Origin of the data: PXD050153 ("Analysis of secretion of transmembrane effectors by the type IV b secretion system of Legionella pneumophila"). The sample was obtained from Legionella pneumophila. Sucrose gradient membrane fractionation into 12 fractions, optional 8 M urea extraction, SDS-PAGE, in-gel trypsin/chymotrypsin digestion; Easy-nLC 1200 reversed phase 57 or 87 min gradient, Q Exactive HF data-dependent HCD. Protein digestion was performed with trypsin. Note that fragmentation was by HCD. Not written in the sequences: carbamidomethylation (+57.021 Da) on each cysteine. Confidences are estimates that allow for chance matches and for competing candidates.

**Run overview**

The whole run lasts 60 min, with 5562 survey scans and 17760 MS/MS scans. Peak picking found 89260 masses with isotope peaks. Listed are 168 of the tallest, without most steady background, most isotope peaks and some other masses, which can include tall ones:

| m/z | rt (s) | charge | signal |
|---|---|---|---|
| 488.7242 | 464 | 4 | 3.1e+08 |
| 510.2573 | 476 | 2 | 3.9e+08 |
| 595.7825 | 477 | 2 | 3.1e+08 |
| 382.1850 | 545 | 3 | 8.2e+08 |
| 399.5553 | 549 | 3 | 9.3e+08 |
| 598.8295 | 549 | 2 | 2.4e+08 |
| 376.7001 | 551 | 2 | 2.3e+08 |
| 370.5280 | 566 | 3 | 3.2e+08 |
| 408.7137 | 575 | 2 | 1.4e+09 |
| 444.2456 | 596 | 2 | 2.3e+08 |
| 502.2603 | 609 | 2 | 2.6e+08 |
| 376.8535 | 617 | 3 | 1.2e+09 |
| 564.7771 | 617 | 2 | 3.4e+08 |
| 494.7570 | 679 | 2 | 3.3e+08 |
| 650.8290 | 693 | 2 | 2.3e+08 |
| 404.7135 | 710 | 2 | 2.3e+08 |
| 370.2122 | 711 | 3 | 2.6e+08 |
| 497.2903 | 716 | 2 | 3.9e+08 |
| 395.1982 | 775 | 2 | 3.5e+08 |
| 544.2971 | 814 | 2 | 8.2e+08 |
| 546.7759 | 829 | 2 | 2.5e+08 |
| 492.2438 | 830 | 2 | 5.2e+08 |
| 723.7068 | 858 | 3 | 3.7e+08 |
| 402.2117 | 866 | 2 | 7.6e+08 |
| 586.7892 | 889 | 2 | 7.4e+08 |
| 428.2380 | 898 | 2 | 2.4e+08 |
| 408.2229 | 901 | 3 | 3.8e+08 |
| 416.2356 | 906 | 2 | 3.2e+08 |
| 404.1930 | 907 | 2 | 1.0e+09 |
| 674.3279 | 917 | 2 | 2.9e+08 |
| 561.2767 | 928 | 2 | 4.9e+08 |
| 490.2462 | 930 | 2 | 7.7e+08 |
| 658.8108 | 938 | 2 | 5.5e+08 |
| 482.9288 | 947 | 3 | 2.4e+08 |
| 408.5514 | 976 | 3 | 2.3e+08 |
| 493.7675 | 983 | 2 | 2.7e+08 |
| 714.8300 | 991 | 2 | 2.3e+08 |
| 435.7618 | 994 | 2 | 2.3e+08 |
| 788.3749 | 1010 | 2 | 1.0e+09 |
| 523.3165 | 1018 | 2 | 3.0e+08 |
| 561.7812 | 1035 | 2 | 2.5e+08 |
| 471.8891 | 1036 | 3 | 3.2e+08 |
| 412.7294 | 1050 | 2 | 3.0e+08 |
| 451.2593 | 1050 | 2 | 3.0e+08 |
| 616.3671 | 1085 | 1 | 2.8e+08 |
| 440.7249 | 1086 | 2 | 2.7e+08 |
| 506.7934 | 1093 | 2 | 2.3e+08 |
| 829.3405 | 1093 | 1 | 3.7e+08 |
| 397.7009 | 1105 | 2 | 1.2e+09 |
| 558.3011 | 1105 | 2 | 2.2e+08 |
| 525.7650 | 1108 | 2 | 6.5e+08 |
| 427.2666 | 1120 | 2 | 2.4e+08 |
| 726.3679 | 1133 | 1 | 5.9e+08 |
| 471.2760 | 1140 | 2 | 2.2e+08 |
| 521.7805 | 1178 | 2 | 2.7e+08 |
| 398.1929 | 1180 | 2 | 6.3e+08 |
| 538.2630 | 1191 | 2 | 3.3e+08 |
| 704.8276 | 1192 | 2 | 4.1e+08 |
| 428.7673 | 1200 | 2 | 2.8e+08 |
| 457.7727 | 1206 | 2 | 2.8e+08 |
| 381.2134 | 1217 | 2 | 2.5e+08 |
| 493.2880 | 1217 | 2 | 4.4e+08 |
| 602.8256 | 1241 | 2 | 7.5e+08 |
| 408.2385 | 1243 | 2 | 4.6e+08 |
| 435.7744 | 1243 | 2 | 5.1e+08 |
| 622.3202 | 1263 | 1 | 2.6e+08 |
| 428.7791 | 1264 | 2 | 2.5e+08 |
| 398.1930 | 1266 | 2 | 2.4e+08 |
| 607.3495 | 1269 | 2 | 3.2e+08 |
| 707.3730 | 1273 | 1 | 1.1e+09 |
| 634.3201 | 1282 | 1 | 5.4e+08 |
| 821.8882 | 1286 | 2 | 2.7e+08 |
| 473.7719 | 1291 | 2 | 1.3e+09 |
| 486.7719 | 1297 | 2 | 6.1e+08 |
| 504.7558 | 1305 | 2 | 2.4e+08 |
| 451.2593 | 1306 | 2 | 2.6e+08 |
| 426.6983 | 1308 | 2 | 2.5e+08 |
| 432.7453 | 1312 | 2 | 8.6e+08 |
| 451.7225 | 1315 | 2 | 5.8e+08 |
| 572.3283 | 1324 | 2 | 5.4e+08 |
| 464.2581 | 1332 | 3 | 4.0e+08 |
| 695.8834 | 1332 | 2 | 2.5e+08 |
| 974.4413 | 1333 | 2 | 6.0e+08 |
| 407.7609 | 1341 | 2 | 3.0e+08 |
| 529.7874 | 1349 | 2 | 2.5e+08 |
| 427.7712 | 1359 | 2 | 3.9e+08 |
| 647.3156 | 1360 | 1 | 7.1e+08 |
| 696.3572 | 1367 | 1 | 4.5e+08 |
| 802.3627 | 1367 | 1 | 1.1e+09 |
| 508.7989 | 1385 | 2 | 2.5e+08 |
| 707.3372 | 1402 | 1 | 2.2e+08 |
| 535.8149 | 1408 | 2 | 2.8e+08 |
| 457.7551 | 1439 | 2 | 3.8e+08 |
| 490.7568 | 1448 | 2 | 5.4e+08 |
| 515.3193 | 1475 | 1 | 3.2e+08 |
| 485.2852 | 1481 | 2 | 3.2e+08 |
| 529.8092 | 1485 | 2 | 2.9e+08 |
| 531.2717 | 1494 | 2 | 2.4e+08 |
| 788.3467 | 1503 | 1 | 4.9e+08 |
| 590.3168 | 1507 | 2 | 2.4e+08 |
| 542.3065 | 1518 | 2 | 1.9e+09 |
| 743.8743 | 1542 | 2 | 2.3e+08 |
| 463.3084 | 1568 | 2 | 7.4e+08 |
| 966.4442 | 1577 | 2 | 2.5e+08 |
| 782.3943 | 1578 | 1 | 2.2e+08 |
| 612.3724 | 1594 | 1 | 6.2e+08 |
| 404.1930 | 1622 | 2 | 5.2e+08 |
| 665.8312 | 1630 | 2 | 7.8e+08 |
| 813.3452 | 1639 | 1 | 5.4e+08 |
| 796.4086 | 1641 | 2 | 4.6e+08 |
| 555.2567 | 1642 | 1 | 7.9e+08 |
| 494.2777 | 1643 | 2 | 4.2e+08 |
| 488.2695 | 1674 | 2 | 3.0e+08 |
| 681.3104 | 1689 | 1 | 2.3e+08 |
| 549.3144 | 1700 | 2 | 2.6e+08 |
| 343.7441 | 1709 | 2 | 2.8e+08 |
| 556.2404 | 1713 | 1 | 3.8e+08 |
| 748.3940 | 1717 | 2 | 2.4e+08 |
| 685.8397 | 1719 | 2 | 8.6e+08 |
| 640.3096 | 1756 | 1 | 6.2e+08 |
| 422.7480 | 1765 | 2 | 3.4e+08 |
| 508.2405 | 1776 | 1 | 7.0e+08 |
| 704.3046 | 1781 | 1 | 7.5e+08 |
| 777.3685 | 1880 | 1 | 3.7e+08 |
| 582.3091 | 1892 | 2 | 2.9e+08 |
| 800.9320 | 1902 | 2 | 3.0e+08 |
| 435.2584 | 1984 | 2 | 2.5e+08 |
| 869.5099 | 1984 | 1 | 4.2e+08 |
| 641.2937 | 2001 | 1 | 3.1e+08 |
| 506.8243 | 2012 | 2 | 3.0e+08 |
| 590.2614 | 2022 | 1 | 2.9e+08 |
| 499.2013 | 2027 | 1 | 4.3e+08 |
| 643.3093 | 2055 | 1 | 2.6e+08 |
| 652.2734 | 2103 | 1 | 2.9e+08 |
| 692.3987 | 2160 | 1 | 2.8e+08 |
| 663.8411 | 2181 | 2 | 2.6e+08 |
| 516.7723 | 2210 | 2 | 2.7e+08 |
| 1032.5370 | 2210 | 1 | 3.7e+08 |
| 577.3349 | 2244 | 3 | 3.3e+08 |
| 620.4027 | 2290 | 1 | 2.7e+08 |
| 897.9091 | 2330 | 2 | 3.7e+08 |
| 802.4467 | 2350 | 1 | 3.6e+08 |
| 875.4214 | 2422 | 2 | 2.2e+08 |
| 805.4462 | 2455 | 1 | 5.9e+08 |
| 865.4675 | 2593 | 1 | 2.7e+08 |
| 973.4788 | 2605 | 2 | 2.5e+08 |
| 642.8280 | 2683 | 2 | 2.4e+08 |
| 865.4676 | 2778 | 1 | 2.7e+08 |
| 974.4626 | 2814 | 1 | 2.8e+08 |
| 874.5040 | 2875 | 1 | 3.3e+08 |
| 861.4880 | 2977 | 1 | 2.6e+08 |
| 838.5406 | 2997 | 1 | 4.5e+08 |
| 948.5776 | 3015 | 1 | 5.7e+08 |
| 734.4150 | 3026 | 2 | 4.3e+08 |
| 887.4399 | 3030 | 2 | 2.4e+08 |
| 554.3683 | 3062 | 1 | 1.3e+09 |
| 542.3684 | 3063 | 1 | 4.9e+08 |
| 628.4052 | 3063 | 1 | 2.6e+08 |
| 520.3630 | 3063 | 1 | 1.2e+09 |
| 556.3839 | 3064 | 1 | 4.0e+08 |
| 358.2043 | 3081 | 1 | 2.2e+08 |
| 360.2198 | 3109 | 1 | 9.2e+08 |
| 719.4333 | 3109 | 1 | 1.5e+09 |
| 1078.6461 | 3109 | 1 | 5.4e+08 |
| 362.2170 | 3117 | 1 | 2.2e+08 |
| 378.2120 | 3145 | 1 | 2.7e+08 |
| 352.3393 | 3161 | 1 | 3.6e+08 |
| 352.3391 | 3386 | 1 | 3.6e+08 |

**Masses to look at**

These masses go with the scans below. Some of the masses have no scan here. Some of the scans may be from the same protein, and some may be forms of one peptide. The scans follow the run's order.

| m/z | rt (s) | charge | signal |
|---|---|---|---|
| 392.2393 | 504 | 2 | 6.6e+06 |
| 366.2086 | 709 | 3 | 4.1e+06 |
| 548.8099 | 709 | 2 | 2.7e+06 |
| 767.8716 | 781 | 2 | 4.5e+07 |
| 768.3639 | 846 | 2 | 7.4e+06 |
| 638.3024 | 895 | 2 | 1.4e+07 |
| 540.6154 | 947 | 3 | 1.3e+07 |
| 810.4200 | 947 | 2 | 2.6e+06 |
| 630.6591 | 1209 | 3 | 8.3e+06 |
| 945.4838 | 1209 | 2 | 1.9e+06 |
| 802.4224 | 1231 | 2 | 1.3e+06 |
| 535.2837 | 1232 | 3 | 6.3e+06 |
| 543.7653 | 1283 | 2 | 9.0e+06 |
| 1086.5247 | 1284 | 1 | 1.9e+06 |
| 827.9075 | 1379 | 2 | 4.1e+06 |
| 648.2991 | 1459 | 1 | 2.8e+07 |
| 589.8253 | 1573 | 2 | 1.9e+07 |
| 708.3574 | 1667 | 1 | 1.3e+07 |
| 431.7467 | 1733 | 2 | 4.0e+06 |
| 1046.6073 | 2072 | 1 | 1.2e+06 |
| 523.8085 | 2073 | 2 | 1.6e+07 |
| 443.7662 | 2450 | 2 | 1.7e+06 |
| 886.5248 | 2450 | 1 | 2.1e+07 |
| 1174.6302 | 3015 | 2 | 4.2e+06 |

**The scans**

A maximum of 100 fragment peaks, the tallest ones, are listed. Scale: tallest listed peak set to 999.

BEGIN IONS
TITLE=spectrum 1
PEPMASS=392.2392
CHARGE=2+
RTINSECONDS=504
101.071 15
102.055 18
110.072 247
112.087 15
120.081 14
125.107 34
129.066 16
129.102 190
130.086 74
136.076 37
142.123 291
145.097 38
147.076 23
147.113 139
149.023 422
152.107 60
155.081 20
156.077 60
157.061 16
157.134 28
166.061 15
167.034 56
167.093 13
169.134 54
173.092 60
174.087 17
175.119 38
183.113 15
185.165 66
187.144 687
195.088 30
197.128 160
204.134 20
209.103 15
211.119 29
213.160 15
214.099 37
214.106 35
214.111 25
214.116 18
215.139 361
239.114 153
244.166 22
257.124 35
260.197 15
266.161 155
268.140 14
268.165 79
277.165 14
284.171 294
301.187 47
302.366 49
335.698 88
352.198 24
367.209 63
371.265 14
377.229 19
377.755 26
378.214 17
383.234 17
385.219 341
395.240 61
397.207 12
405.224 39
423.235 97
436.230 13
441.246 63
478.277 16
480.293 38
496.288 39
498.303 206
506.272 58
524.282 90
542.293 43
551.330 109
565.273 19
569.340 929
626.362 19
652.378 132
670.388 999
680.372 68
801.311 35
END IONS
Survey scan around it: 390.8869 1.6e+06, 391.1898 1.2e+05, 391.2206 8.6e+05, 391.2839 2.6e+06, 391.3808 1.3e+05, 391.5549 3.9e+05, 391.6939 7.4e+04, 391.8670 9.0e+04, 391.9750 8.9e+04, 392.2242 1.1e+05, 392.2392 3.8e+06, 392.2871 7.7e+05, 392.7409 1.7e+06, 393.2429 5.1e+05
Peaks accounted for:
y1: 147.113
y2: 284.171
y3: 385.219
y4: 498.303
y5: 569.340
y6: 670.388
y6++: 335.698
b2: 215.139
y1-H2O: 129.102
y1-NH3: 130.086
y2-H2O: 266.161
y3-H2O: 367.209
y4-H2O: 480.293
y5-H2O: 551.330
y6-H2O: 652.378
b2-H2O: 197.128
b3-H2O: 268.165
a2: 187.144
precursor-H2O++: 383.234
TA-CO internal: 145.097
TA-H2O internal: 155.081
TA internal: 173.092
TH-CO internal: 211.119
TH internal: 239.114
ITH internal: 352.198
AITH internal: 423.235
imm(H): 110.072
Candidates:
- ITAITHK (confident, 98%)

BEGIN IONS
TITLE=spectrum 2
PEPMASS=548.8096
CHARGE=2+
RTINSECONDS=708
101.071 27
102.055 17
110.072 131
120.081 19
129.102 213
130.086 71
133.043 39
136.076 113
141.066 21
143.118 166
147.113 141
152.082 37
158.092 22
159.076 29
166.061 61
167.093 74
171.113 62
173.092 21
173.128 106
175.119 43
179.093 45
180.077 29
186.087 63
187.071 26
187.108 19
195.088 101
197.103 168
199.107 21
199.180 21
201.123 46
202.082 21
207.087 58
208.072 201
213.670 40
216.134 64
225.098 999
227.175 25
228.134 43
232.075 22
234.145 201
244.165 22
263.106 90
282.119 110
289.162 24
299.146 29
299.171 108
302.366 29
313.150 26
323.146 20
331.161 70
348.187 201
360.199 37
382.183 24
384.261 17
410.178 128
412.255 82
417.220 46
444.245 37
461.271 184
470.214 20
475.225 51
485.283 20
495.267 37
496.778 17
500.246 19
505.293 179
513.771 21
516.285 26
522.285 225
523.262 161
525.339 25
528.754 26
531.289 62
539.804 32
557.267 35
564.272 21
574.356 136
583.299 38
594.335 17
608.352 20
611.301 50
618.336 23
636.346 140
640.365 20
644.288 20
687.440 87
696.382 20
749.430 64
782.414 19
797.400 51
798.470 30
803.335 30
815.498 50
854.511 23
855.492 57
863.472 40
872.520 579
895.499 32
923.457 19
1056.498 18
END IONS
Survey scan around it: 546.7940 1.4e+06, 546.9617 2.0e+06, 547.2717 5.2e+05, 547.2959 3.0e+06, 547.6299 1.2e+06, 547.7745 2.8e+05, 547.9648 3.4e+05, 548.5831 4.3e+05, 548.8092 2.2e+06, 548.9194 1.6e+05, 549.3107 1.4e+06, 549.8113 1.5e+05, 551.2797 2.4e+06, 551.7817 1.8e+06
Peaks accounted for:
y1: 147.113
y2: 234.145
y3: 348.187
y4: 461.271
y5: 574.356
y6: 687.440
y7: 815.498
y8: 872.520
y9++: 505.293
b2: 225.098
b3: 282.119
b4: 410.178
b5: 523.262
b6: 636.346
b7: 749.430
b8: 863.472
y1-H2O: 129.102
y1-NH3: 130.086
y2-H2O: 216.134
y3-NH3: 331.161
y4-NH3: 444.245
y7-NH3: 798.470
y8-H2O: 854.511
y8-NH3: 855.492
y9-NH3++: 496.778
b2-H2O: 207.087
b6-H2O: 618.336
a2: 197.103
a4: 382.183
a5: 495.267
a6: 608.352
precursor-H2O++: 539.804
GQ-CO internal: 158.092
HG-CO internal: 167.093
GQ internal: 186.087
HG internal: 195.088
II-CO internal: 199.180
NS internal: 202.082
II internal: 227.175
LN internal: 228.134
GQI internal: 299.171
HGQ internal: 323.146
GQII internal: 412.255
imm(Q): 101.071
imm(H): 110.072
Candidates:
- SHGQIILNSK (confident, 99%)

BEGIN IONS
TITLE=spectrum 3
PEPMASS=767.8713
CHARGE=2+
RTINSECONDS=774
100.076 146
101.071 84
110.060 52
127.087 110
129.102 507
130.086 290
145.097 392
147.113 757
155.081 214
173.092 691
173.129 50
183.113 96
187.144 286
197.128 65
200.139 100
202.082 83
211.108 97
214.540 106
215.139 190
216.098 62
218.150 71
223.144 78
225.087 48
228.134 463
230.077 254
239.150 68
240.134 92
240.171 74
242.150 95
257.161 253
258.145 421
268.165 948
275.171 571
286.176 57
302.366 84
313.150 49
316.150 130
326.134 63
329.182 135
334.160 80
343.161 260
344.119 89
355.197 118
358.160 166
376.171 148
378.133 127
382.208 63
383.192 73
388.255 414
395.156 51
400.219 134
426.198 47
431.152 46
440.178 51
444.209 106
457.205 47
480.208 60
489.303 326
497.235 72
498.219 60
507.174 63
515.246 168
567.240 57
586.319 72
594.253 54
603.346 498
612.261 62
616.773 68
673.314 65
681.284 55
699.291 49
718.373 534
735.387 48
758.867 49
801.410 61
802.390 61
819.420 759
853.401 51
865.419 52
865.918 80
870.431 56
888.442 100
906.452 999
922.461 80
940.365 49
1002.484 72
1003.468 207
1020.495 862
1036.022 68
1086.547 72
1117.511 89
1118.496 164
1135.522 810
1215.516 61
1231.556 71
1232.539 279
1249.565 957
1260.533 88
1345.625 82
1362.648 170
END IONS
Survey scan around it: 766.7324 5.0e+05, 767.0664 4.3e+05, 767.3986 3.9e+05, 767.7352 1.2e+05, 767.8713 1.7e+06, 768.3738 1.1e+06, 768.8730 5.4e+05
Peaks accounted for:
y1: 147.113
y2: 275.171
y3: 388.255
y4: 489.303
y5: 603.346
y6: 718.373
y7: 819.420
y8: 906.452
y9: 1020.495
y10: 1135.522
y11: 1249.565
y12: 1362.648
b2: 173.092
b3: 286.176
b4: 400.219
b5: 515.246
y1-H2O: 129.102
y1-NH3: 130.086
y2-H2O: 257.161
y2-NH3: 258.145
y5-NH3: 586.319
y7-H2O: 801.410
y7-NH3: 802.390
y8-H2O: 888.442
y9-H2O: 1002.484
y9-NH3: 1003.468
y10-H2O: 1117.511
y10-NH3: 1118.496
y11-H2O: 1231.556
y11-NH3: 1232.539
y11-NH3++: 616.773
y12-NH3: 1345.625
y12-NH3++: 673.314
b2-H2O: 155.081
b3-H2O: 268.165
b4-H2O: 382.208
b4-NH3: 383.192
b5-H2O: 497.235
b5-NH3: 498.219
b6-NH3: 612.261
b7-NH3: 699.291
a2: 145.097
precursor-H2O++: 758.867
TL-CO internal: 187.144
TL-H2O internal: 197.128
LN-CO internal: 200.139
NS internal: 202.082
TL internal: 215.139
NT internal: 216.098
LN internal: 228.134
ND internal: 230.077
LQ internal: 242.150
TLN internal: 329.182
LND internal: 343.161
NDN internal: 344.119
NDNS internal: 431.152
TLND internal: 444.209
LNDN internal: 457.205
imm(Q): 101.071
Candidates:
- ATLNDNSTDNTLQK (confident, 99%)

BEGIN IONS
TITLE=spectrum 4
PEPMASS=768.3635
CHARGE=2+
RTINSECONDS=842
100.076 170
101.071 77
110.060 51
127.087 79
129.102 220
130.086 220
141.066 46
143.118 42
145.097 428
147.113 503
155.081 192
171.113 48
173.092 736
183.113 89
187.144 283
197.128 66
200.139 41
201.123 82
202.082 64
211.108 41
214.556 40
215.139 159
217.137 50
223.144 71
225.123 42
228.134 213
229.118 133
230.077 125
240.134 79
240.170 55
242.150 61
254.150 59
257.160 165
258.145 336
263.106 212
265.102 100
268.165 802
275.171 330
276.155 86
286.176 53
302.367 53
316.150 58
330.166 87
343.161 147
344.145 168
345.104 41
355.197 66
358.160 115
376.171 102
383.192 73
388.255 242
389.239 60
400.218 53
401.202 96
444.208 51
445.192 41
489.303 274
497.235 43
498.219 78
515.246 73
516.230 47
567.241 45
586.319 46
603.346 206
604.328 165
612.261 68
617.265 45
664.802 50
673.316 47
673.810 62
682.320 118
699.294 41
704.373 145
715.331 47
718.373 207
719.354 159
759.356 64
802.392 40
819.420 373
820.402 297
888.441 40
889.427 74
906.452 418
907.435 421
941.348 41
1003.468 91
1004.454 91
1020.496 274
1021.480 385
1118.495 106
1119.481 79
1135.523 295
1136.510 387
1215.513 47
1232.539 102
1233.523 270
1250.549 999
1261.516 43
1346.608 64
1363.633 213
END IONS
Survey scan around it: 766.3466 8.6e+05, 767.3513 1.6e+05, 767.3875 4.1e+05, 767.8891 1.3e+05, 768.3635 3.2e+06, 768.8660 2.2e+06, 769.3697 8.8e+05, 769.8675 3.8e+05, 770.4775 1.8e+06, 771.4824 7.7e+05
Relative to scan 3, the neutral mass is about 0.98 Da heavier. Recurring here: that scan's b2, b3, b4, b5, y1, y2, y3 and y4. Shifted by that mass: that scan's y5 to 604.328, y6 to 719.354, y7 to 820.402, y8 to 907.435, y9 to 1021.480.
Peaks accounted for:
y1: 147.113
y2: 275.171
y3: 388.255
y4: 489.303
y5: 604.328
y6: 719.354
y7: 820.402
y8: 907.435
y9: 1021.480
y10: 1136.510
y11: 1250.549
y12: 1363.633
y12++: 682.320
b2: 173.092
b3: 286.176
b4: 400.218
b5: 515.246
y1-H2O: 129.102
y1-NH3: 130.086
y2-H2O: 257.160
y2-NH3: 258.145
y5-H2O: 586.319
y7-H2O: 802.392
y8-H2O: 889.427
y9-H2O: 1003.468
y9-NH3: 1004.454
y10-H2O: 1118.495
y10-NH3: 1119.481
y11-H2O: 1232.539
y11-NH3: 1233.523
y11-NH3++: 617.265
y12-NH3: 1346.608
y12-H2O++: 673.316
y12-NH3++: 673.810
b2-H2O: 155.081
b3-H2O: 268.165
b4-NH3: 383.192
b5-H2O: 497.235
b5-NH3: 498.219
b6-NH3: 612.261
b7-NH3: 699.294
a2: 145.097
precursor-H2O++: 759.356
TL-CO internal: 187.144
TL-H2O internal: 197.128
LN-CO internal: 200.139
NS internal: 202.082
TL internal: 215.139
LN internal: 228.134
ND internal: 230.077
LQ internal: 242.150
N[Deamidated]TL internal: 330.166
LND internal: 343.161
TLND internal: 444.208
DN[Deamidated]TL internal: 445.192
imm(Q): 101.071
Candidates:
- ATLNDNSTDN[Deamidated]TLQK (leaning, 80%)
- ATLNDN[Deamidated]STDNTLQK (doubtful, 10%)
The fragments leave the site open.

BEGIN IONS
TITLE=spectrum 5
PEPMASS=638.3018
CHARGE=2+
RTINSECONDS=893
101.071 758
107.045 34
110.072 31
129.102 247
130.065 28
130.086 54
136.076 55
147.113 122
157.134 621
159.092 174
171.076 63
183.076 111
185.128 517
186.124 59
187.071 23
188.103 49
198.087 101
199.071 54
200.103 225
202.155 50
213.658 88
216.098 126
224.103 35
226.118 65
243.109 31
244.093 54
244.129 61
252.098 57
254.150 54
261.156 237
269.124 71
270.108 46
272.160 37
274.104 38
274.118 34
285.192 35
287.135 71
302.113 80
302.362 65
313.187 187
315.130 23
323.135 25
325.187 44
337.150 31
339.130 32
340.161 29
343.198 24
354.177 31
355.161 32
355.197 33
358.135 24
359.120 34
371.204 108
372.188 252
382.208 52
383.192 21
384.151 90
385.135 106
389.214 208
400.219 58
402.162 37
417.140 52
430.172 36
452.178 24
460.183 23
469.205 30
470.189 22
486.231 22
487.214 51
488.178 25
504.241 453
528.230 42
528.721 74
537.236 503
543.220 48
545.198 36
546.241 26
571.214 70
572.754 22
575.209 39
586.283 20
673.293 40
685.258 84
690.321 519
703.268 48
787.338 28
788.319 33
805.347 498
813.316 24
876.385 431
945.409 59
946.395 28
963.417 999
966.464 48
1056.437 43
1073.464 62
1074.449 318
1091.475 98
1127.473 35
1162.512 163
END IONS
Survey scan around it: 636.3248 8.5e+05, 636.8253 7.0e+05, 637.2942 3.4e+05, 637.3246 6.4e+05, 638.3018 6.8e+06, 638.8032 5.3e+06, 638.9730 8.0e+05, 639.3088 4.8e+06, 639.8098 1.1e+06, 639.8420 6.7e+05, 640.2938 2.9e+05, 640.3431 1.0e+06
Peaks accounted for:
y1: 147.113
y2: 261.156
y3: 389.214
y4: 504.241
y5: 690.321
y6: 805.347
y7: 876.385
y8: 963.417
y9: 1091.475
y9++: 546.241
y10: 1162.512
b2: 185.128
b3: 313.187
b4: 400.219
b6: 586.283
y1-H2O: 129.102
y1-NH3: 130.086
y2-NH3: 244.129
y3-H2O: 371.204
y3-NH3: 372.188
y4-H2O: 486.231
y4-NH3: 487.214
y5-NH3: 673.293
y5-NH3++: 337.150
y6-H2O: 787.338
y6-NH3: 788.319
y8-H2O: 945.409
y8-NH3: 946.395
y9-H2O: 1073.464
y9-NH3: 1074.449
y9-H2O++: 537.236
y10-H2O++: 572.754
b4-H2O: 382.208
b4-NH3: 383.192
a2: 157.134
a3: 285.192
AD internal: 187.071
QS-CO internal: 188.103
QS-H2O internal: 198.087
AQ internal: 200.103
QS internal: 216.098
QN internal: 243.109
DQ internal: 244.093
AQS-H2O internal: 269.124
SAD internal: 274.104
DW-CO internal: 274.118
AQS internal: 287.135
DW internal: 302.113
DQN internal: 358.135
QSAD internal: 402.162
DWD internal: 417.140
WDQ internal: 430.172
SADW internal: 460.183
ADWD internal: 488.178
DWDQ internal: 545.198
imm(Q): 101.071
imm(W): 159.092
Candidates:
- LAQSADWDQNK (confident, 99%)

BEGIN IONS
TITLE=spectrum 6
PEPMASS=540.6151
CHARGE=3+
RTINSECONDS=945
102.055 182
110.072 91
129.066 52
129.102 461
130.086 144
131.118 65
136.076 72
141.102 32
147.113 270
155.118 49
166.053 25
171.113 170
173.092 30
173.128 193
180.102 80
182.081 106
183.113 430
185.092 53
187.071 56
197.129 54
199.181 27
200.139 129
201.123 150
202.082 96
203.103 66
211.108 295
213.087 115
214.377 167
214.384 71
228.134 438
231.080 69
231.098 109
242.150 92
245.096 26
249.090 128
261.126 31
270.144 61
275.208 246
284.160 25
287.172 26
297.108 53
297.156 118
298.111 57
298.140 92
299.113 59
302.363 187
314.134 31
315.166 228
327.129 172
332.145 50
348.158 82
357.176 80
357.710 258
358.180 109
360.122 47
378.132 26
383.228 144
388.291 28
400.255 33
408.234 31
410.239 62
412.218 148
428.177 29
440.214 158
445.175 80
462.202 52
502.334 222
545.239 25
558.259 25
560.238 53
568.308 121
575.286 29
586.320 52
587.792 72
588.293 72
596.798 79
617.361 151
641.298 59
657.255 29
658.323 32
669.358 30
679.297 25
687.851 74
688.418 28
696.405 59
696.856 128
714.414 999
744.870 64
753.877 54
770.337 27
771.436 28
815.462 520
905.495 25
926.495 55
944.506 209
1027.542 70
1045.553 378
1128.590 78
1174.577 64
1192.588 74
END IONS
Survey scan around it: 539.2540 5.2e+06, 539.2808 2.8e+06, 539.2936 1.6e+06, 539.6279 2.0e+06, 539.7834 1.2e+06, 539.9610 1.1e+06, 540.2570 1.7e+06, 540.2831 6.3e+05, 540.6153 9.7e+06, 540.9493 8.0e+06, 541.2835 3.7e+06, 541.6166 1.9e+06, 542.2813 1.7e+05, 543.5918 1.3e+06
Peaks accounted for:
y1: 147.113
y2: 275.208
y3: 388.291
y4: 502.334
y5: 617.361
y6: 714.414
y6++: 357.710
y7: 815.462
y7++: 408.234
y8: 944.506
y9: 1045.553
y10: 1192.588
y10++: 596.798
y12++: 696.856
y13++: 753.877
b2: 228.134
b3: 315.166
b5: 575.286
y1-H2O: 129.102
y1-NH3: 130.086
y6-H2O: 696.405
y8-H2O: 926.495
y9-H2O: 1027.542
y10-CH4SO: 1128.590
y10-H2O: 1174.577
y10-H2O++: 587.792
y12-H2O++: 687.851
y13-H2O++: 744.870
b2-NH3: 211.108
b3-H2O: 297.156
b3-NH3: 298.140
b4-H2O: 410.239
b5-NH3: 558.259
b6-H2O: 658.323
a2: 200.139
a3: 287.172
SL-CO internal: 173.128
SL-H2O internal: 183.113
PD-CO internal: 185.092
SL internal: 201.123
NS internal: 202.082
TE-CO internal: 203.103
PD internal: 213.087
M[Oxidation]T-H2O internal: 231.080
TE internal: 231.098
M[Oxidation]T internal: 249.090
LM[Oxidation] internal: 261.126
TPD internal: 314.134
PDN internal: 327.129
TET internal: 332.145
SLM[Oxidation] internal: 348.158
M[Oxidation]TE-H2O internal: 360.122
M[Oxidation]TE internal: 378.132
TPDN internal: 428.177
PDNI internal: 440.214
NSLM[Oxidation] internal: 462.202
PDNIK internal: 568.308
imm(E): 102.055
y10-H2O++ isotope: 588.293
Candidates:
- LNSLM[Oxidation]TETPDNIKK (confident, 99%)

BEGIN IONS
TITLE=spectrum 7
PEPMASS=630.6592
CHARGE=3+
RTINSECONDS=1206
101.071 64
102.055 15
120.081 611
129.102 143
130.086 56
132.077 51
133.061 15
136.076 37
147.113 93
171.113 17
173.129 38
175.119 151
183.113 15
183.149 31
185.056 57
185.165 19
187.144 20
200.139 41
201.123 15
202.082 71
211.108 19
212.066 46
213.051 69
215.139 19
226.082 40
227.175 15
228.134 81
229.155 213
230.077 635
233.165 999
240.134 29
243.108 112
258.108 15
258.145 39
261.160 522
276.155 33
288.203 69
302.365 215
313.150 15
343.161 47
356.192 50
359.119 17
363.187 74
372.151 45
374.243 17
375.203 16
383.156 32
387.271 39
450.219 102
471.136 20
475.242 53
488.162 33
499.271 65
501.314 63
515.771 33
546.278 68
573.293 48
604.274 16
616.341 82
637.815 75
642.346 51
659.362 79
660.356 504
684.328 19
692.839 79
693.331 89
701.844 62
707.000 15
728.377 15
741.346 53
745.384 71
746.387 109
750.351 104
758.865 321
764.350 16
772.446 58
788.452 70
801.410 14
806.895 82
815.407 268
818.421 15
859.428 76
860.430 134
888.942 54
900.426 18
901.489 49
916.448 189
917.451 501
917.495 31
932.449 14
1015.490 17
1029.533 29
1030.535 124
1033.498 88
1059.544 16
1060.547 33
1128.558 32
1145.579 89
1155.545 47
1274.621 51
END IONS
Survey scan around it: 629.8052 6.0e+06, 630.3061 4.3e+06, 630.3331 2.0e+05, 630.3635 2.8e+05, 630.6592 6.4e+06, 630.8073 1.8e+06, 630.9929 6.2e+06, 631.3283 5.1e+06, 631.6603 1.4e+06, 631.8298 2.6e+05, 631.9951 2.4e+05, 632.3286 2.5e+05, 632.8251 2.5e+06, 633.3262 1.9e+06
Peaks accounted for:
y1: 147.113
y2: 276.155
y3: 363.187
y4: 450.219
y6: 660.356
y7: 788.452
y8: 917.495
y10: 1145.579
y10++: 573.293
y11: 1274.621
y11++: 637.815
y12++: 701.844
y13++: 758.865
y14++: 815.407
y15++: 888.942
b2: 261.160
b3: 374.243
b5: 616.341
b6: 745.384
b7: 859.428
y1-H2O: 129.102
y1-NH3: 130.086
y2-H2O: 258.145
y5-NH3: 546.278
y6-H2O: 642.346
y10-NH3: 1128.558
y12-H2O++: 692.839
y12-NH3++: 693.331
y13-NH3++: 750.351
y14-NH3++: 806.895
a2: 233.165
LS-CO internal: 173.129
LS-H2O internal: 183.113
IN-CO internal: 200.139
LS internal: 201.123
IN internal: 228.134
NQ internal: 243.108
QE internal: 258.108
INQ internal: 356.192
NQE internal: 372.151
FIN internal: 375.203
imm(Q): 101.071
imm(E): 102.055
imm(F): 120.081
Candidates:
- LFINQENNEKPLSSEK (confident, 99%)

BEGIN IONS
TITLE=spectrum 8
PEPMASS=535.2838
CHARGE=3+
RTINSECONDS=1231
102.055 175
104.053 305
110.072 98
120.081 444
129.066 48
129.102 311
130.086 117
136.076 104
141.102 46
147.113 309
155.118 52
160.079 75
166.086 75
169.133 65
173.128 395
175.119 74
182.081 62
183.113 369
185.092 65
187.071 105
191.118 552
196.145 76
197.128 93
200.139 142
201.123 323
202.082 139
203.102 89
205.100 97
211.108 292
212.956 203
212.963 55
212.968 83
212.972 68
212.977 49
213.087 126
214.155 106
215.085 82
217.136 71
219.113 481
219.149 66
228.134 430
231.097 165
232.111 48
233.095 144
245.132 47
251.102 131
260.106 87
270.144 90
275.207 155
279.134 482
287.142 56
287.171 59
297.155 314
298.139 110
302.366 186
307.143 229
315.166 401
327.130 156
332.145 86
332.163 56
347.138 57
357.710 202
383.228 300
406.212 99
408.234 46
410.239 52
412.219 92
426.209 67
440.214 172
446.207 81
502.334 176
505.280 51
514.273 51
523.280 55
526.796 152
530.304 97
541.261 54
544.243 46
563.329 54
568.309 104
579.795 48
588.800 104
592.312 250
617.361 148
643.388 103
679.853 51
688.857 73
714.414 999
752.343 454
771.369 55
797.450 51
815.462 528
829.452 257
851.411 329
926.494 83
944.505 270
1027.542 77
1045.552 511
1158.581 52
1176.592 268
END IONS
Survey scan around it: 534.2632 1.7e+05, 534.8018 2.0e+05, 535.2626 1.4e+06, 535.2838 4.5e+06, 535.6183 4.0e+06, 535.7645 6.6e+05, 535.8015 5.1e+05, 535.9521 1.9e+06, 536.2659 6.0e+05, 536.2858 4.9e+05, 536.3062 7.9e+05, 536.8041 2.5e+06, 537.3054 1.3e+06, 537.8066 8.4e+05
Against scan 6, the neutral mass is about 15.99 Da lighter. Shared peaks include that scan's y4, y5, y6, y6++, y7, y7++, y8 and y9. Shifted by that mass, divided by the ion's charge: that scan's y10 to 1176.592, y10++ to 588.800, y12++ to 688.857.
Peaks accounted for:
y1: 147.113
y2: 275.207
y4: 502.334
y5: 617.361
y6: 714.414
y6++: 357.710
y7: 815.462
y7++: 408.234
y8: 944.505
y9: 1045.552
y9++: 523.280
y10: 1176.592
y10++: 588.800
y12++: 688.857
b2: 228.134
b3: 315.166
y1-H2O: 129.102
y1-NH3: 130.086
y7-H2O: 797.450
y8-H2O: 926.494
y9-H2O: 1027.542
y9-H2O++: 514.273
y10-H2O: 1158.581
y10-H2O++: 579.795
y12-H2O++: 679.853
b2-NH3: 211.108
b3-H2O: 297.155
b3-NH3: 298.139
b4-H2O: 410.239
b7-H2O: 771.369
a2: 200.139
a3: 287.171
PDN internal: 327.130
TET internal: 332.145
SLM internal: 332.163
PDNI internal: 440.214
NSLM internal: 446.207
PDNIK internal: 568.309
imm(E): 102.055
imm(M): 104.053
Candidates:
- LNSLMTETPDNIKK (confident, 99%)

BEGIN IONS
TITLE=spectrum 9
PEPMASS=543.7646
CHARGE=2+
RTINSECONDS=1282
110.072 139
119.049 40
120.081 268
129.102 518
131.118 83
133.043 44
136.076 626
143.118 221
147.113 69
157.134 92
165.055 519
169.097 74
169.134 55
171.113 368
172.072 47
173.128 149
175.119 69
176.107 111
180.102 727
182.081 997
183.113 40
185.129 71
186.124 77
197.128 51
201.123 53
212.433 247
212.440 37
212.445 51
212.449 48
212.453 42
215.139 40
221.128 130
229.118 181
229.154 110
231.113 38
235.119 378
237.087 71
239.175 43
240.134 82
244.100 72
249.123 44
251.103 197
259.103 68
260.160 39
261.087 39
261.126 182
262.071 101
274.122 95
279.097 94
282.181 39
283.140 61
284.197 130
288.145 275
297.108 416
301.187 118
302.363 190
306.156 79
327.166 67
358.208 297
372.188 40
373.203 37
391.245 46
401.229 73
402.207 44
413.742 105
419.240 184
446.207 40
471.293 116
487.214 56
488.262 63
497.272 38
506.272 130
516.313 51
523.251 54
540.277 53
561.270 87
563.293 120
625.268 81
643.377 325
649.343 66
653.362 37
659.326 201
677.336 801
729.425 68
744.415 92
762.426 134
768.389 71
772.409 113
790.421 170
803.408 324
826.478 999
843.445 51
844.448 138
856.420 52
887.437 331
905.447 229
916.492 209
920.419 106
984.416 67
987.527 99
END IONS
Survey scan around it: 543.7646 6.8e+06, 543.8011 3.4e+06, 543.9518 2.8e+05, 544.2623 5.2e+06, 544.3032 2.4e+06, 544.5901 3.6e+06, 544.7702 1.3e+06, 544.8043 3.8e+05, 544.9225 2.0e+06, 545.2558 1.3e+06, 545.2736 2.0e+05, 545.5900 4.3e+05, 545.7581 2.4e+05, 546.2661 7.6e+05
Peaks accounted for:
y1: 182.081
y2: 297.108
b2: 235.119
b3: 306.156
b4: 419.240
b5: 506.272
b6: 563.293
b7: 677.336
b8: 790.421
b9: 905.447
y2-H2O: 279.097
b3-H2O: 288.145
b4-H2O: 401.229
b5-H2O: 488.262
b7-H2O: 659.326
b8-H2O: 772.409
b9-H2O: 887.437
a4: 391.245
a7: 649.343
a8: 762.426
SGN internal: 259.103
PAI internal: 282.181
ISGN internal: 372.188
PAISGN internal: 540.277
imm(H): 110.072
imm(Y): 136.076
Candidates:
- HPAISGNLDY (confident, 99%)

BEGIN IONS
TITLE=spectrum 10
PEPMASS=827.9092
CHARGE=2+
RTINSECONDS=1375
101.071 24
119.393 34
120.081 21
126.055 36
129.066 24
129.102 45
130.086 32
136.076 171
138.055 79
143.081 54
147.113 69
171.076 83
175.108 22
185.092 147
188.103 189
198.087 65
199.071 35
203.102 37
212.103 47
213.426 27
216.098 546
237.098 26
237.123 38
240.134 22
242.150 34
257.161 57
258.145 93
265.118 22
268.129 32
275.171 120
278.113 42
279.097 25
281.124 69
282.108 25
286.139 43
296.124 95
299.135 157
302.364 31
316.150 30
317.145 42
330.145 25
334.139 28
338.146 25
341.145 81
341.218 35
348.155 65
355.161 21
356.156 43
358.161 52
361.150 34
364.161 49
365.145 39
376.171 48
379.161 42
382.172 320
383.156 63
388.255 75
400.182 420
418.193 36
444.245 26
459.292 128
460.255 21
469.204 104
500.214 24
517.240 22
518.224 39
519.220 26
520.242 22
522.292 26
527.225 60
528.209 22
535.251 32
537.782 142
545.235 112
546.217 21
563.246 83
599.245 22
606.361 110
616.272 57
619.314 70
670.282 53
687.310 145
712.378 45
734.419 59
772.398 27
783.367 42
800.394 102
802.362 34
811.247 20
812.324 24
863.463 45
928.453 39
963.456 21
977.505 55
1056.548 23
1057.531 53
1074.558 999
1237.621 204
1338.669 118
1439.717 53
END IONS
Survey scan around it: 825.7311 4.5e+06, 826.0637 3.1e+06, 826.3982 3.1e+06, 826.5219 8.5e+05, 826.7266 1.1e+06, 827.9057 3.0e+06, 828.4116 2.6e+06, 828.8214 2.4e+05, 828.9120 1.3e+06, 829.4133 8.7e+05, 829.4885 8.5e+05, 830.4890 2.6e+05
Peaks accounted for:
y1: 147.113
y2: 275.171
y3: 388.255
y4: 459.292
y5: 606.361
y6: 734.419
y7: 863.463
y8: 977.505
y9: 1074.558
y9++: 537.782
y10: 1237.621
y10++: 619.314
y11: 1338.669
y12: 1439.717
b2: 216.098
b3: 317.145
b4: 418.193
y1-H2O: 129.102
y1-NH3: 130.086
y2-H2O: 257.161
y2-NH3: 258.145
y9-H2O: 1056.548
y9-NH3: 1057.531
b2-H2O: 198.087
b2-NH3: 199.071
b3-H2O: 299.135
b4-H2O: 400.182
b5-H2O: 563.246
a2: 188.103
TT-CO internal: 175.108
TT-H2O internal: 185.092
TT internal: 203.102
PN internal: 212.103
TY-CO internal: 237.123
IQ internal: 242.150
TY internal: 265.118
PNE internal: 341.145
QFAI internal: 460.255
PNEQ internal: 469.204
NEQF internal: 519.220
PNEQF internal: 616.272
PNEQFA internal: 687.310
imm(Q): 101.071
imm(F): 120.081
imm(Y): 136.076
Candidates:
- NTTTYPNEQFAIQK (confident, 99%)

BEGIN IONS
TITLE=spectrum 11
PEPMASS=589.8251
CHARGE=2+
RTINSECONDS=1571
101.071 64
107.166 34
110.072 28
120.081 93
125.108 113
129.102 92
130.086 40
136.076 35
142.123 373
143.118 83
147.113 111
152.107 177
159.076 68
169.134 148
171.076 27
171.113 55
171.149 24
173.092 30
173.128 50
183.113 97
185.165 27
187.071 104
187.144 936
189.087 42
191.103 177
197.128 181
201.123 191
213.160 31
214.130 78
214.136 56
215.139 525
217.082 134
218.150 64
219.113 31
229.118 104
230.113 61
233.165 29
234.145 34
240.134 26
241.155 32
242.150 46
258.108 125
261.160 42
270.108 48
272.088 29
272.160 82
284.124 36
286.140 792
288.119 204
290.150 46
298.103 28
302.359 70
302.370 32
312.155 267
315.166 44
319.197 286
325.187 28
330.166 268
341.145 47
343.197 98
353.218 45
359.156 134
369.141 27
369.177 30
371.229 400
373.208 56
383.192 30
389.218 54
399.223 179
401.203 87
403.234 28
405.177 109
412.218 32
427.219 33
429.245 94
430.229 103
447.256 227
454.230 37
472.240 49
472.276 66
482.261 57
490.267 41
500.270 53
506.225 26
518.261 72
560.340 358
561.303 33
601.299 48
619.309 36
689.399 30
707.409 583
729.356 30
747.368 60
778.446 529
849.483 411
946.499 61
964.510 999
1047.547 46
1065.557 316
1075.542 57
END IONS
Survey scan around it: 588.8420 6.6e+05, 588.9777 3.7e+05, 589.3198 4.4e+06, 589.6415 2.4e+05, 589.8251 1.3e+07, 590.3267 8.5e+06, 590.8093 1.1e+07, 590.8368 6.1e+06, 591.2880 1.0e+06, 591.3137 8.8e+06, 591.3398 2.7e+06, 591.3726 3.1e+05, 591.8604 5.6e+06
Peaks accounted for:
y1: 147.113
y2: 218.150
y3: 319.197
y4: 447.256
y5: 560.340
y6: 707.409
y7: 778.446
y8: 849.483
y9: 964.510
y10: 1065.557
b2: 215.139
b3: 330.166
b4: 401.203
b5: 472.240
b6: 619.309
y1-H2O: 129.102
y1-NH3: 130.086
y2-NH3: 201.123
y4-H2O: 429.245
y4-NH3: 430.229
y5-NH3++: 272.160
y6-H2O: 689.399
y9-H2O: 946.499
y10-H2O: 1047.547
b2-H2O: 197.128
b3-H2O: 312.155
b4-H2O: 383.192
b5-H2O: 454.230
b6-H2O: 601.299
a2: 187.144
a4: 373.208
DA-CO internal: 159.076
TA internal: 173.092
DA internal: 187.071
TD-CO internal: 189.087
TD internal: 217.082
AF internal: 219.113
QT internal: 230.113
FL-CO internal: 233.165
LQ internal: 242.150
DAA internal: 258.108
FL internal: 261.160
TDA-H2O internal: 270.108
TDA internal: 288.119
AAF internal: 290.150
LQT-H2O internal: 325.187
LQT internal: 343.197
TDAA internal: 359.156
FLQ internal: 389.218
AAFL internal: 403.234
DAAF internal: 405.177
FLQT internal: 490.267
imm(Q): 101.071
imm(F): 120.081
Candidates:
- LTDAAFLQTAK (confident, 99%)

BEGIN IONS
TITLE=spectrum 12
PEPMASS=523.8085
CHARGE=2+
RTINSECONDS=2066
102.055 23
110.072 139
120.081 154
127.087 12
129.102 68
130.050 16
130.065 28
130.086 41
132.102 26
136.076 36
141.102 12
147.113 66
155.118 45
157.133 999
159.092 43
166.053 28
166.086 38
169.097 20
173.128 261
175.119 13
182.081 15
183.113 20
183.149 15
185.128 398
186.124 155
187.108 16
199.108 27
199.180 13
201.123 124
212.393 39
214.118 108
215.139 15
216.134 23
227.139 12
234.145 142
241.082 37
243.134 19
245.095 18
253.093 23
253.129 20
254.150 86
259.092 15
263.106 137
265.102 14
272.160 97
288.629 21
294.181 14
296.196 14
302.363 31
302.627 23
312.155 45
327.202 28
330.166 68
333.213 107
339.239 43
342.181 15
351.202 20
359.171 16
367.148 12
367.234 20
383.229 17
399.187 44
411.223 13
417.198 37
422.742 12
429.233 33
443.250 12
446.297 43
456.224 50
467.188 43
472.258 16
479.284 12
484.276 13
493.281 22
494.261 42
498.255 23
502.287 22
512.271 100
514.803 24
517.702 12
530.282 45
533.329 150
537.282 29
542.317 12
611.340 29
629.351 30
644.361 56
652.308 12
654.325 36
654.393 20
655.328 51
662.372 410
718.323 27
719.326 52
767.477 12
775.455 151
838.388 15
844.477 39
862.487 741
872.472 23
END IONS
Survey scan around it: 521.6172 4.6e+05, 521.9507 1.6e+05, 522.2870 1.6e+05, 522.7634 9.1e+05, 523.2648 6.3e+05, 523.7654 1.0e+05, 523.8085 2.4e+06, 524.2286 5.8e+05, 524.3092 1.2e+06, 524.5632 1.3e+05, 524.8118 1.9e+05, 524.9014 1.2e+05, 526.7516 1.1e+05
Peaks accounted for:
y1: 147.113
y2: 234.145
y3: 333.213
y4: 446.297
y5: 533.329
y6: 662.372
y7: 775.455
y8: 862.487
b2: 185.128
b3: 272.160
y1-H2O: 129.102
y1-NH3: 130.086
y2-H2O: 216.134
y6-H2O: 644.361
y8-H2O: 844.477
y8-H2O++: 422.742
y9-H2O++: 479.284
b3-H2O: 254.150
b4-H2O: 367.234
a2: 157.133
precursor-H2O++: 514.803
VS-H2O internal: 169.097
LS-CO internal: 173.128
LS-H2O internal: 183.113
VS internal: 187.108
LS internal: 201.123
IE-CO internal: 215.139
IE internal: 243.134
SIE-H2O internal: 312.155
SIE internal: 330.166
SIES internal: 417.198
ESLV internal: 429.233
LSIE internal: 443.250
imm(E): 102.055
Candidates:
- ALSIESLVSK (confident, 99%)

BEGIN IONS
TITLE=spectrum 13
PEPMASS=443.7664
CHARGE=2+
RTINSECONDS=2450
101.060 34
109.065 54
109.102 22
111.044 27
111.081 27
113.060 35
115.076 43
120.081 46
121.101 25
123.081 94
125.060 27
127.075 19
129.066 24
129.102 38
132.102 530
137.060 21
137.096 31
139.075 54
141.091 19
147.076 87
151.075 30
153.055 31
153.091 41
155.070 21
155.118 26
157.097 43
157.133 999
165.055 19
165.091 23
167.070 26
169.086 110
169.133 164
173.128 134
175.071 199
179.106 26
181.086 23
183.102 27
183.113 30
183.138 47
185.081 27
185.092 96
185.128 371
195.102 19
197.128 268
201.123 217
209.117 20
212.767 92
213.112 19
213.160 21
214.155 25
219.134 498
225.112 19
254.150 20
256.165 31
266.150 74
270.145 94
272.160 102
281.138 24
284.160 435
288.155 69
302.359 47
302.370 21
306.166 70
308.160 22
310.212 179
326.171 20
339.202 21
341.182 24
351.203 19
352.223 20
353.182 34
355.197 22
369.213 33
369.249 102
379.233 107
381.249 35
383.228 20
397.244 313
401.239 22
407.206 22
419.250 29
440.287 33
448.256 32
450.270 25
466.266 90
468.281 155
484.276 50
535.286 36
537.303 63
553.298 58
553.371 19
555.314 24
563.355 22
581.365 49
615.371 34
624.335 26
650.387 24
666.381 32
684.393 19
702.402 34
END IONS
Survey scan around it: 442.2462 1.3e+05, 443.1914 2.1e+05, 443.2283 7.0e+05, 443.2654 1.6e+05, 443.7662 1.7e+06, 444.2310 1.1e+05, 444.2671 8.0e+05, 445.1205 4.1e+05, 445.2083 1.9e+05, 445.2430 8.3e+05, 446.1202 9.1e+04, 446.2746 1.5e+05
Peaks accounted for:
y1: 132.102
y2: 219.134
y3: 306.166
y4: 419.250
y6: 615.371
y7: 702.402
b2: 185.128
b3: 272.160
b4: 369.213
b5: 468.281
b6: 581.365
y2-H2O: 201.123
y3-H2O: 288.155
y4-H2O: 401.239
y7-H2O: 684.393
b3-H2O: 254.150
b4-H2O: 351.203
b5-H2O: 450.270
b6-H2O: 563.355
b7-H2O: 650.387
a2: 157.133
a5: 440.287
a6: 553.371
SS-CO internal: 147.076
SP-CO internal: 157.097
PV-CO internal: 169.133
SS internal: 175.071
SP internal: 185.092
PV internal: 197.128
VL internal: 213.160
SPV-H2O internal: 266.150
SPV internal: 284.160
PVL internal: 310.212
ISPV internal: 397.244
PVLSS internal: 484.276
Candidates:
- AISPVLSSL (confident, 99%)

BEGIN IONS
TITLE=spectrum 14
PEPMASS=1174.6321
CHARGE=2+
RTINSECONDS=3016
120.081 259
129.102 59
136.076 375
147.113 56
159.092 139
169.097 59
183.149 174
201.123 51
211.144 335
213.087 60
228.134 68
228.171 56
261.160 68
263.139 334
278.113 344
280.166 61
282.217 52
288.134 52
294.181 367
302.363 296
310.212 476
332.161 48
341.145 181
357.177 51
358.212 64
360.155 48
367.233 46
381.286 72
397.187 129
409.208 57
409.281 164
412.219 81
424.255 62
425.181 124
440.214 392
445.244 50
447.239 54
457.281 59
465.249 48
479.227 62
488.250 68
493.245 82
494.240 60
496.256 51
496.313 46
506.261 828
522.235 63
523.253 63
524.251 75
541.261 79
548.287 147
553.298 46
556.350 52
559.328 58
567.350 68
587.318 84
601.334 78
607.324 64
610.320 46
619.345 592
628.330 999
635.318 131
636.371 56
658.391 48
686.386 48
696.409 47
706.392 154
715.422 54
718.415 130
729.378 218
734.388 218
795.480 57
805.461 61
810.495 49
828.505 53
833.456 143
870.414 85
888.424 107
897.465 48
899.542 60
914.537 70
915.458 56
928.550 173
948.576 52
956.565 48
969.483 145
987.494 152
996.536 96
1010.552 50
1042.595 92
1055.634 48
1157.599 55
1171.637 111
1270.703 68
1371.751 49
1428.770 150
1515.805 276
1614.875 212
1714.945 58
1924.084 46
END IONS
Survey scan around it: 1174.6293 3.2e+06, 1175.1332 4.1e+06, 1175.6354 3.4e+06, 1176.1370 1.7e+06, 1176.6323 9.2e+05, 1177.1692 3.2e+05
Peaks accounted for:
y1: 147.113
y2: 294.181
y3: 409.208
y4: 506.261
y5: 619.345
y6: 718.415
y8: 928.550
y9: 1042.595
y10: 1171.637
y11: 1270.703
y12: 1371.751
y12++: 686.386
y13: 1428.770
y14: 1515.805
y15: 1614.875
y18: 1924.084
b3: 278.113
b4: 425.181
b5: 522.235
b6: 635.318
b7: 734.388
b8: 833.456
y1-H2O: 129.102
y4-H2O: 488.250
y5-H2O: 601.334
a4: 397.187
a5: 494.240
a6: 607.324
a7: 706.392
a8: 805.461
PLV internal: 310.212
ENP internal: 341.145
FPL internal: 358.212
PDF internal: 360.155
PLVV internal: 409.281
NPIV internal: 424.255
VENP internal: 440.214
FPLV internal: 457.281
PLVVS internal: 496.313
imm(F): 120.081
imm(Y): 136.076
Candidates:
- GGYFPLVVSGTVENPIVLPDFK (confident, 99%)

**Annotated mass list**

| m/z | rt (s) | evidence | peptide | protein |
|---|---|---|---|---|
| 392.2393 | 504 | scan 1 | ITAITHK | AsmA domain-containing protein (Q5ZX33) |
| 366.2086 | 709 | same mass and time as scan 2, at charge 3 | SHGQIILNSK | AsmA domain-containing protein (Q5ZX33) |
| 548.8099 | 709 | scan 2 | SHGQIILNSK | AsmA domain-containing protein (Q5ZX33) |
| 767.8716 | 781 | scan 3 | ATLNDNSTDNTLQK | AsmA domain-containing protein (Q5ZX33) |
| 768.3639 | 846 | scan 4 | ATLNDNSTDN[Deamidated]TLQK (site uncertain) | AsmA domain-containing protein (Q5ZX33) |
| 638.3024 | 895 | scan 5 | LAQSADWDQNK | AsmA domain-containing protein (Q5ZX33) |
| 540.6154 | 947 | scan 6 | LNSLM[Oxidation]TETPDNIKK | AsmA domain-containing protein (Q5ZX33) |
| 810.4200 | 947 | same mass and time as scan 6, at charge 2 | LNSLM[Oxidation]TETPDNIKK | AsmA domain-containing protein (Q5ZX33) |
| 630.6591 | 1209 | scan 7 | LFINQENNEKPLSSEK | AsmA domain-containing protein (Q5ZX33) |
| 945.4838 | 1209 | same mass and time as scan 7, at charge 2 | LFINQENNEKPLSSEK | AsmA domain-containing protein (Q5ZX33) |
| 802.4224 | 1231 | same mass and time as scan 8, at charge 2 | LNSLMTETPDNIKK | AsmA domain-containing protein (Q5ZX33) |
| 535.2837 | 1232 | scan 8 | LNSLMTETPDNIKK | AsmA domain-containing protein (Q5ZX33) |
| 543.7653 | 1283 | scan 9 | HPAISGNLDY | AsmA domain-containing protein (Q5ZX33) |
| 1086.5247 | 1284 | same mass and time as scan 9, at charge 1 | HPAISGNLDY | AsmA domain-containing protein (Q5ZX33) |
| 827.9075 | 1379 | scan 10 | NTTTYPNEQFAIQK | AsmA domain-containing protein (Q5ZX33) |
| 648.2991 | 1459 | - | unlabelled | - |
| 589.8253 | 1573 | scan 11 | LTDAAFLQTAK | AsmA domain-containing protein (Q5ZX33) |
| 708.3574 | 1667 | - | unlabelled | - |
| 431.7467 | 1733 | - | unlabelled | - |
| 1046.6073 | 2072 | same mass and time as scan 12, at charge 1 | ALSIESLVSK | AsmA domain-containing protein (Q5ZX33) |
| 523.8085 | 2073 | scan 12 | ALSIESLVSK | AsmA domain-containing protein (Q5ZX33) |
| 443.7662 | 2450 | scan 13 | AISPVLSSL | AsmA domain-containing protein (Q5ZX33) |
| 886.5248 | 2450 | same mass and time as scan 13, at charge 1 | AISPVLSSL | AsmA domain-containing protein (Q5ZX33) |
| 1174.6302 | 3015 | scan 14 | GGYFPLVVSGTVENPIVLPDFK | AsmA domain-containing protein (Q5ZX33) |

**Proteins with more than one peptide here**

- Scans 1, 2, 3, 4, 5, 6, 7, 8, 9, 10, 11, 12, 13 and 14: 12 peptides of AsmA domain-containing protein (lpg0900, Q5ZX33). These scans cover residues 51-57, 124-139, 145-158, 162-171, 202-212, 318-327, 337-346, 372-396, 451-464 and 470-500 of its 522 residues.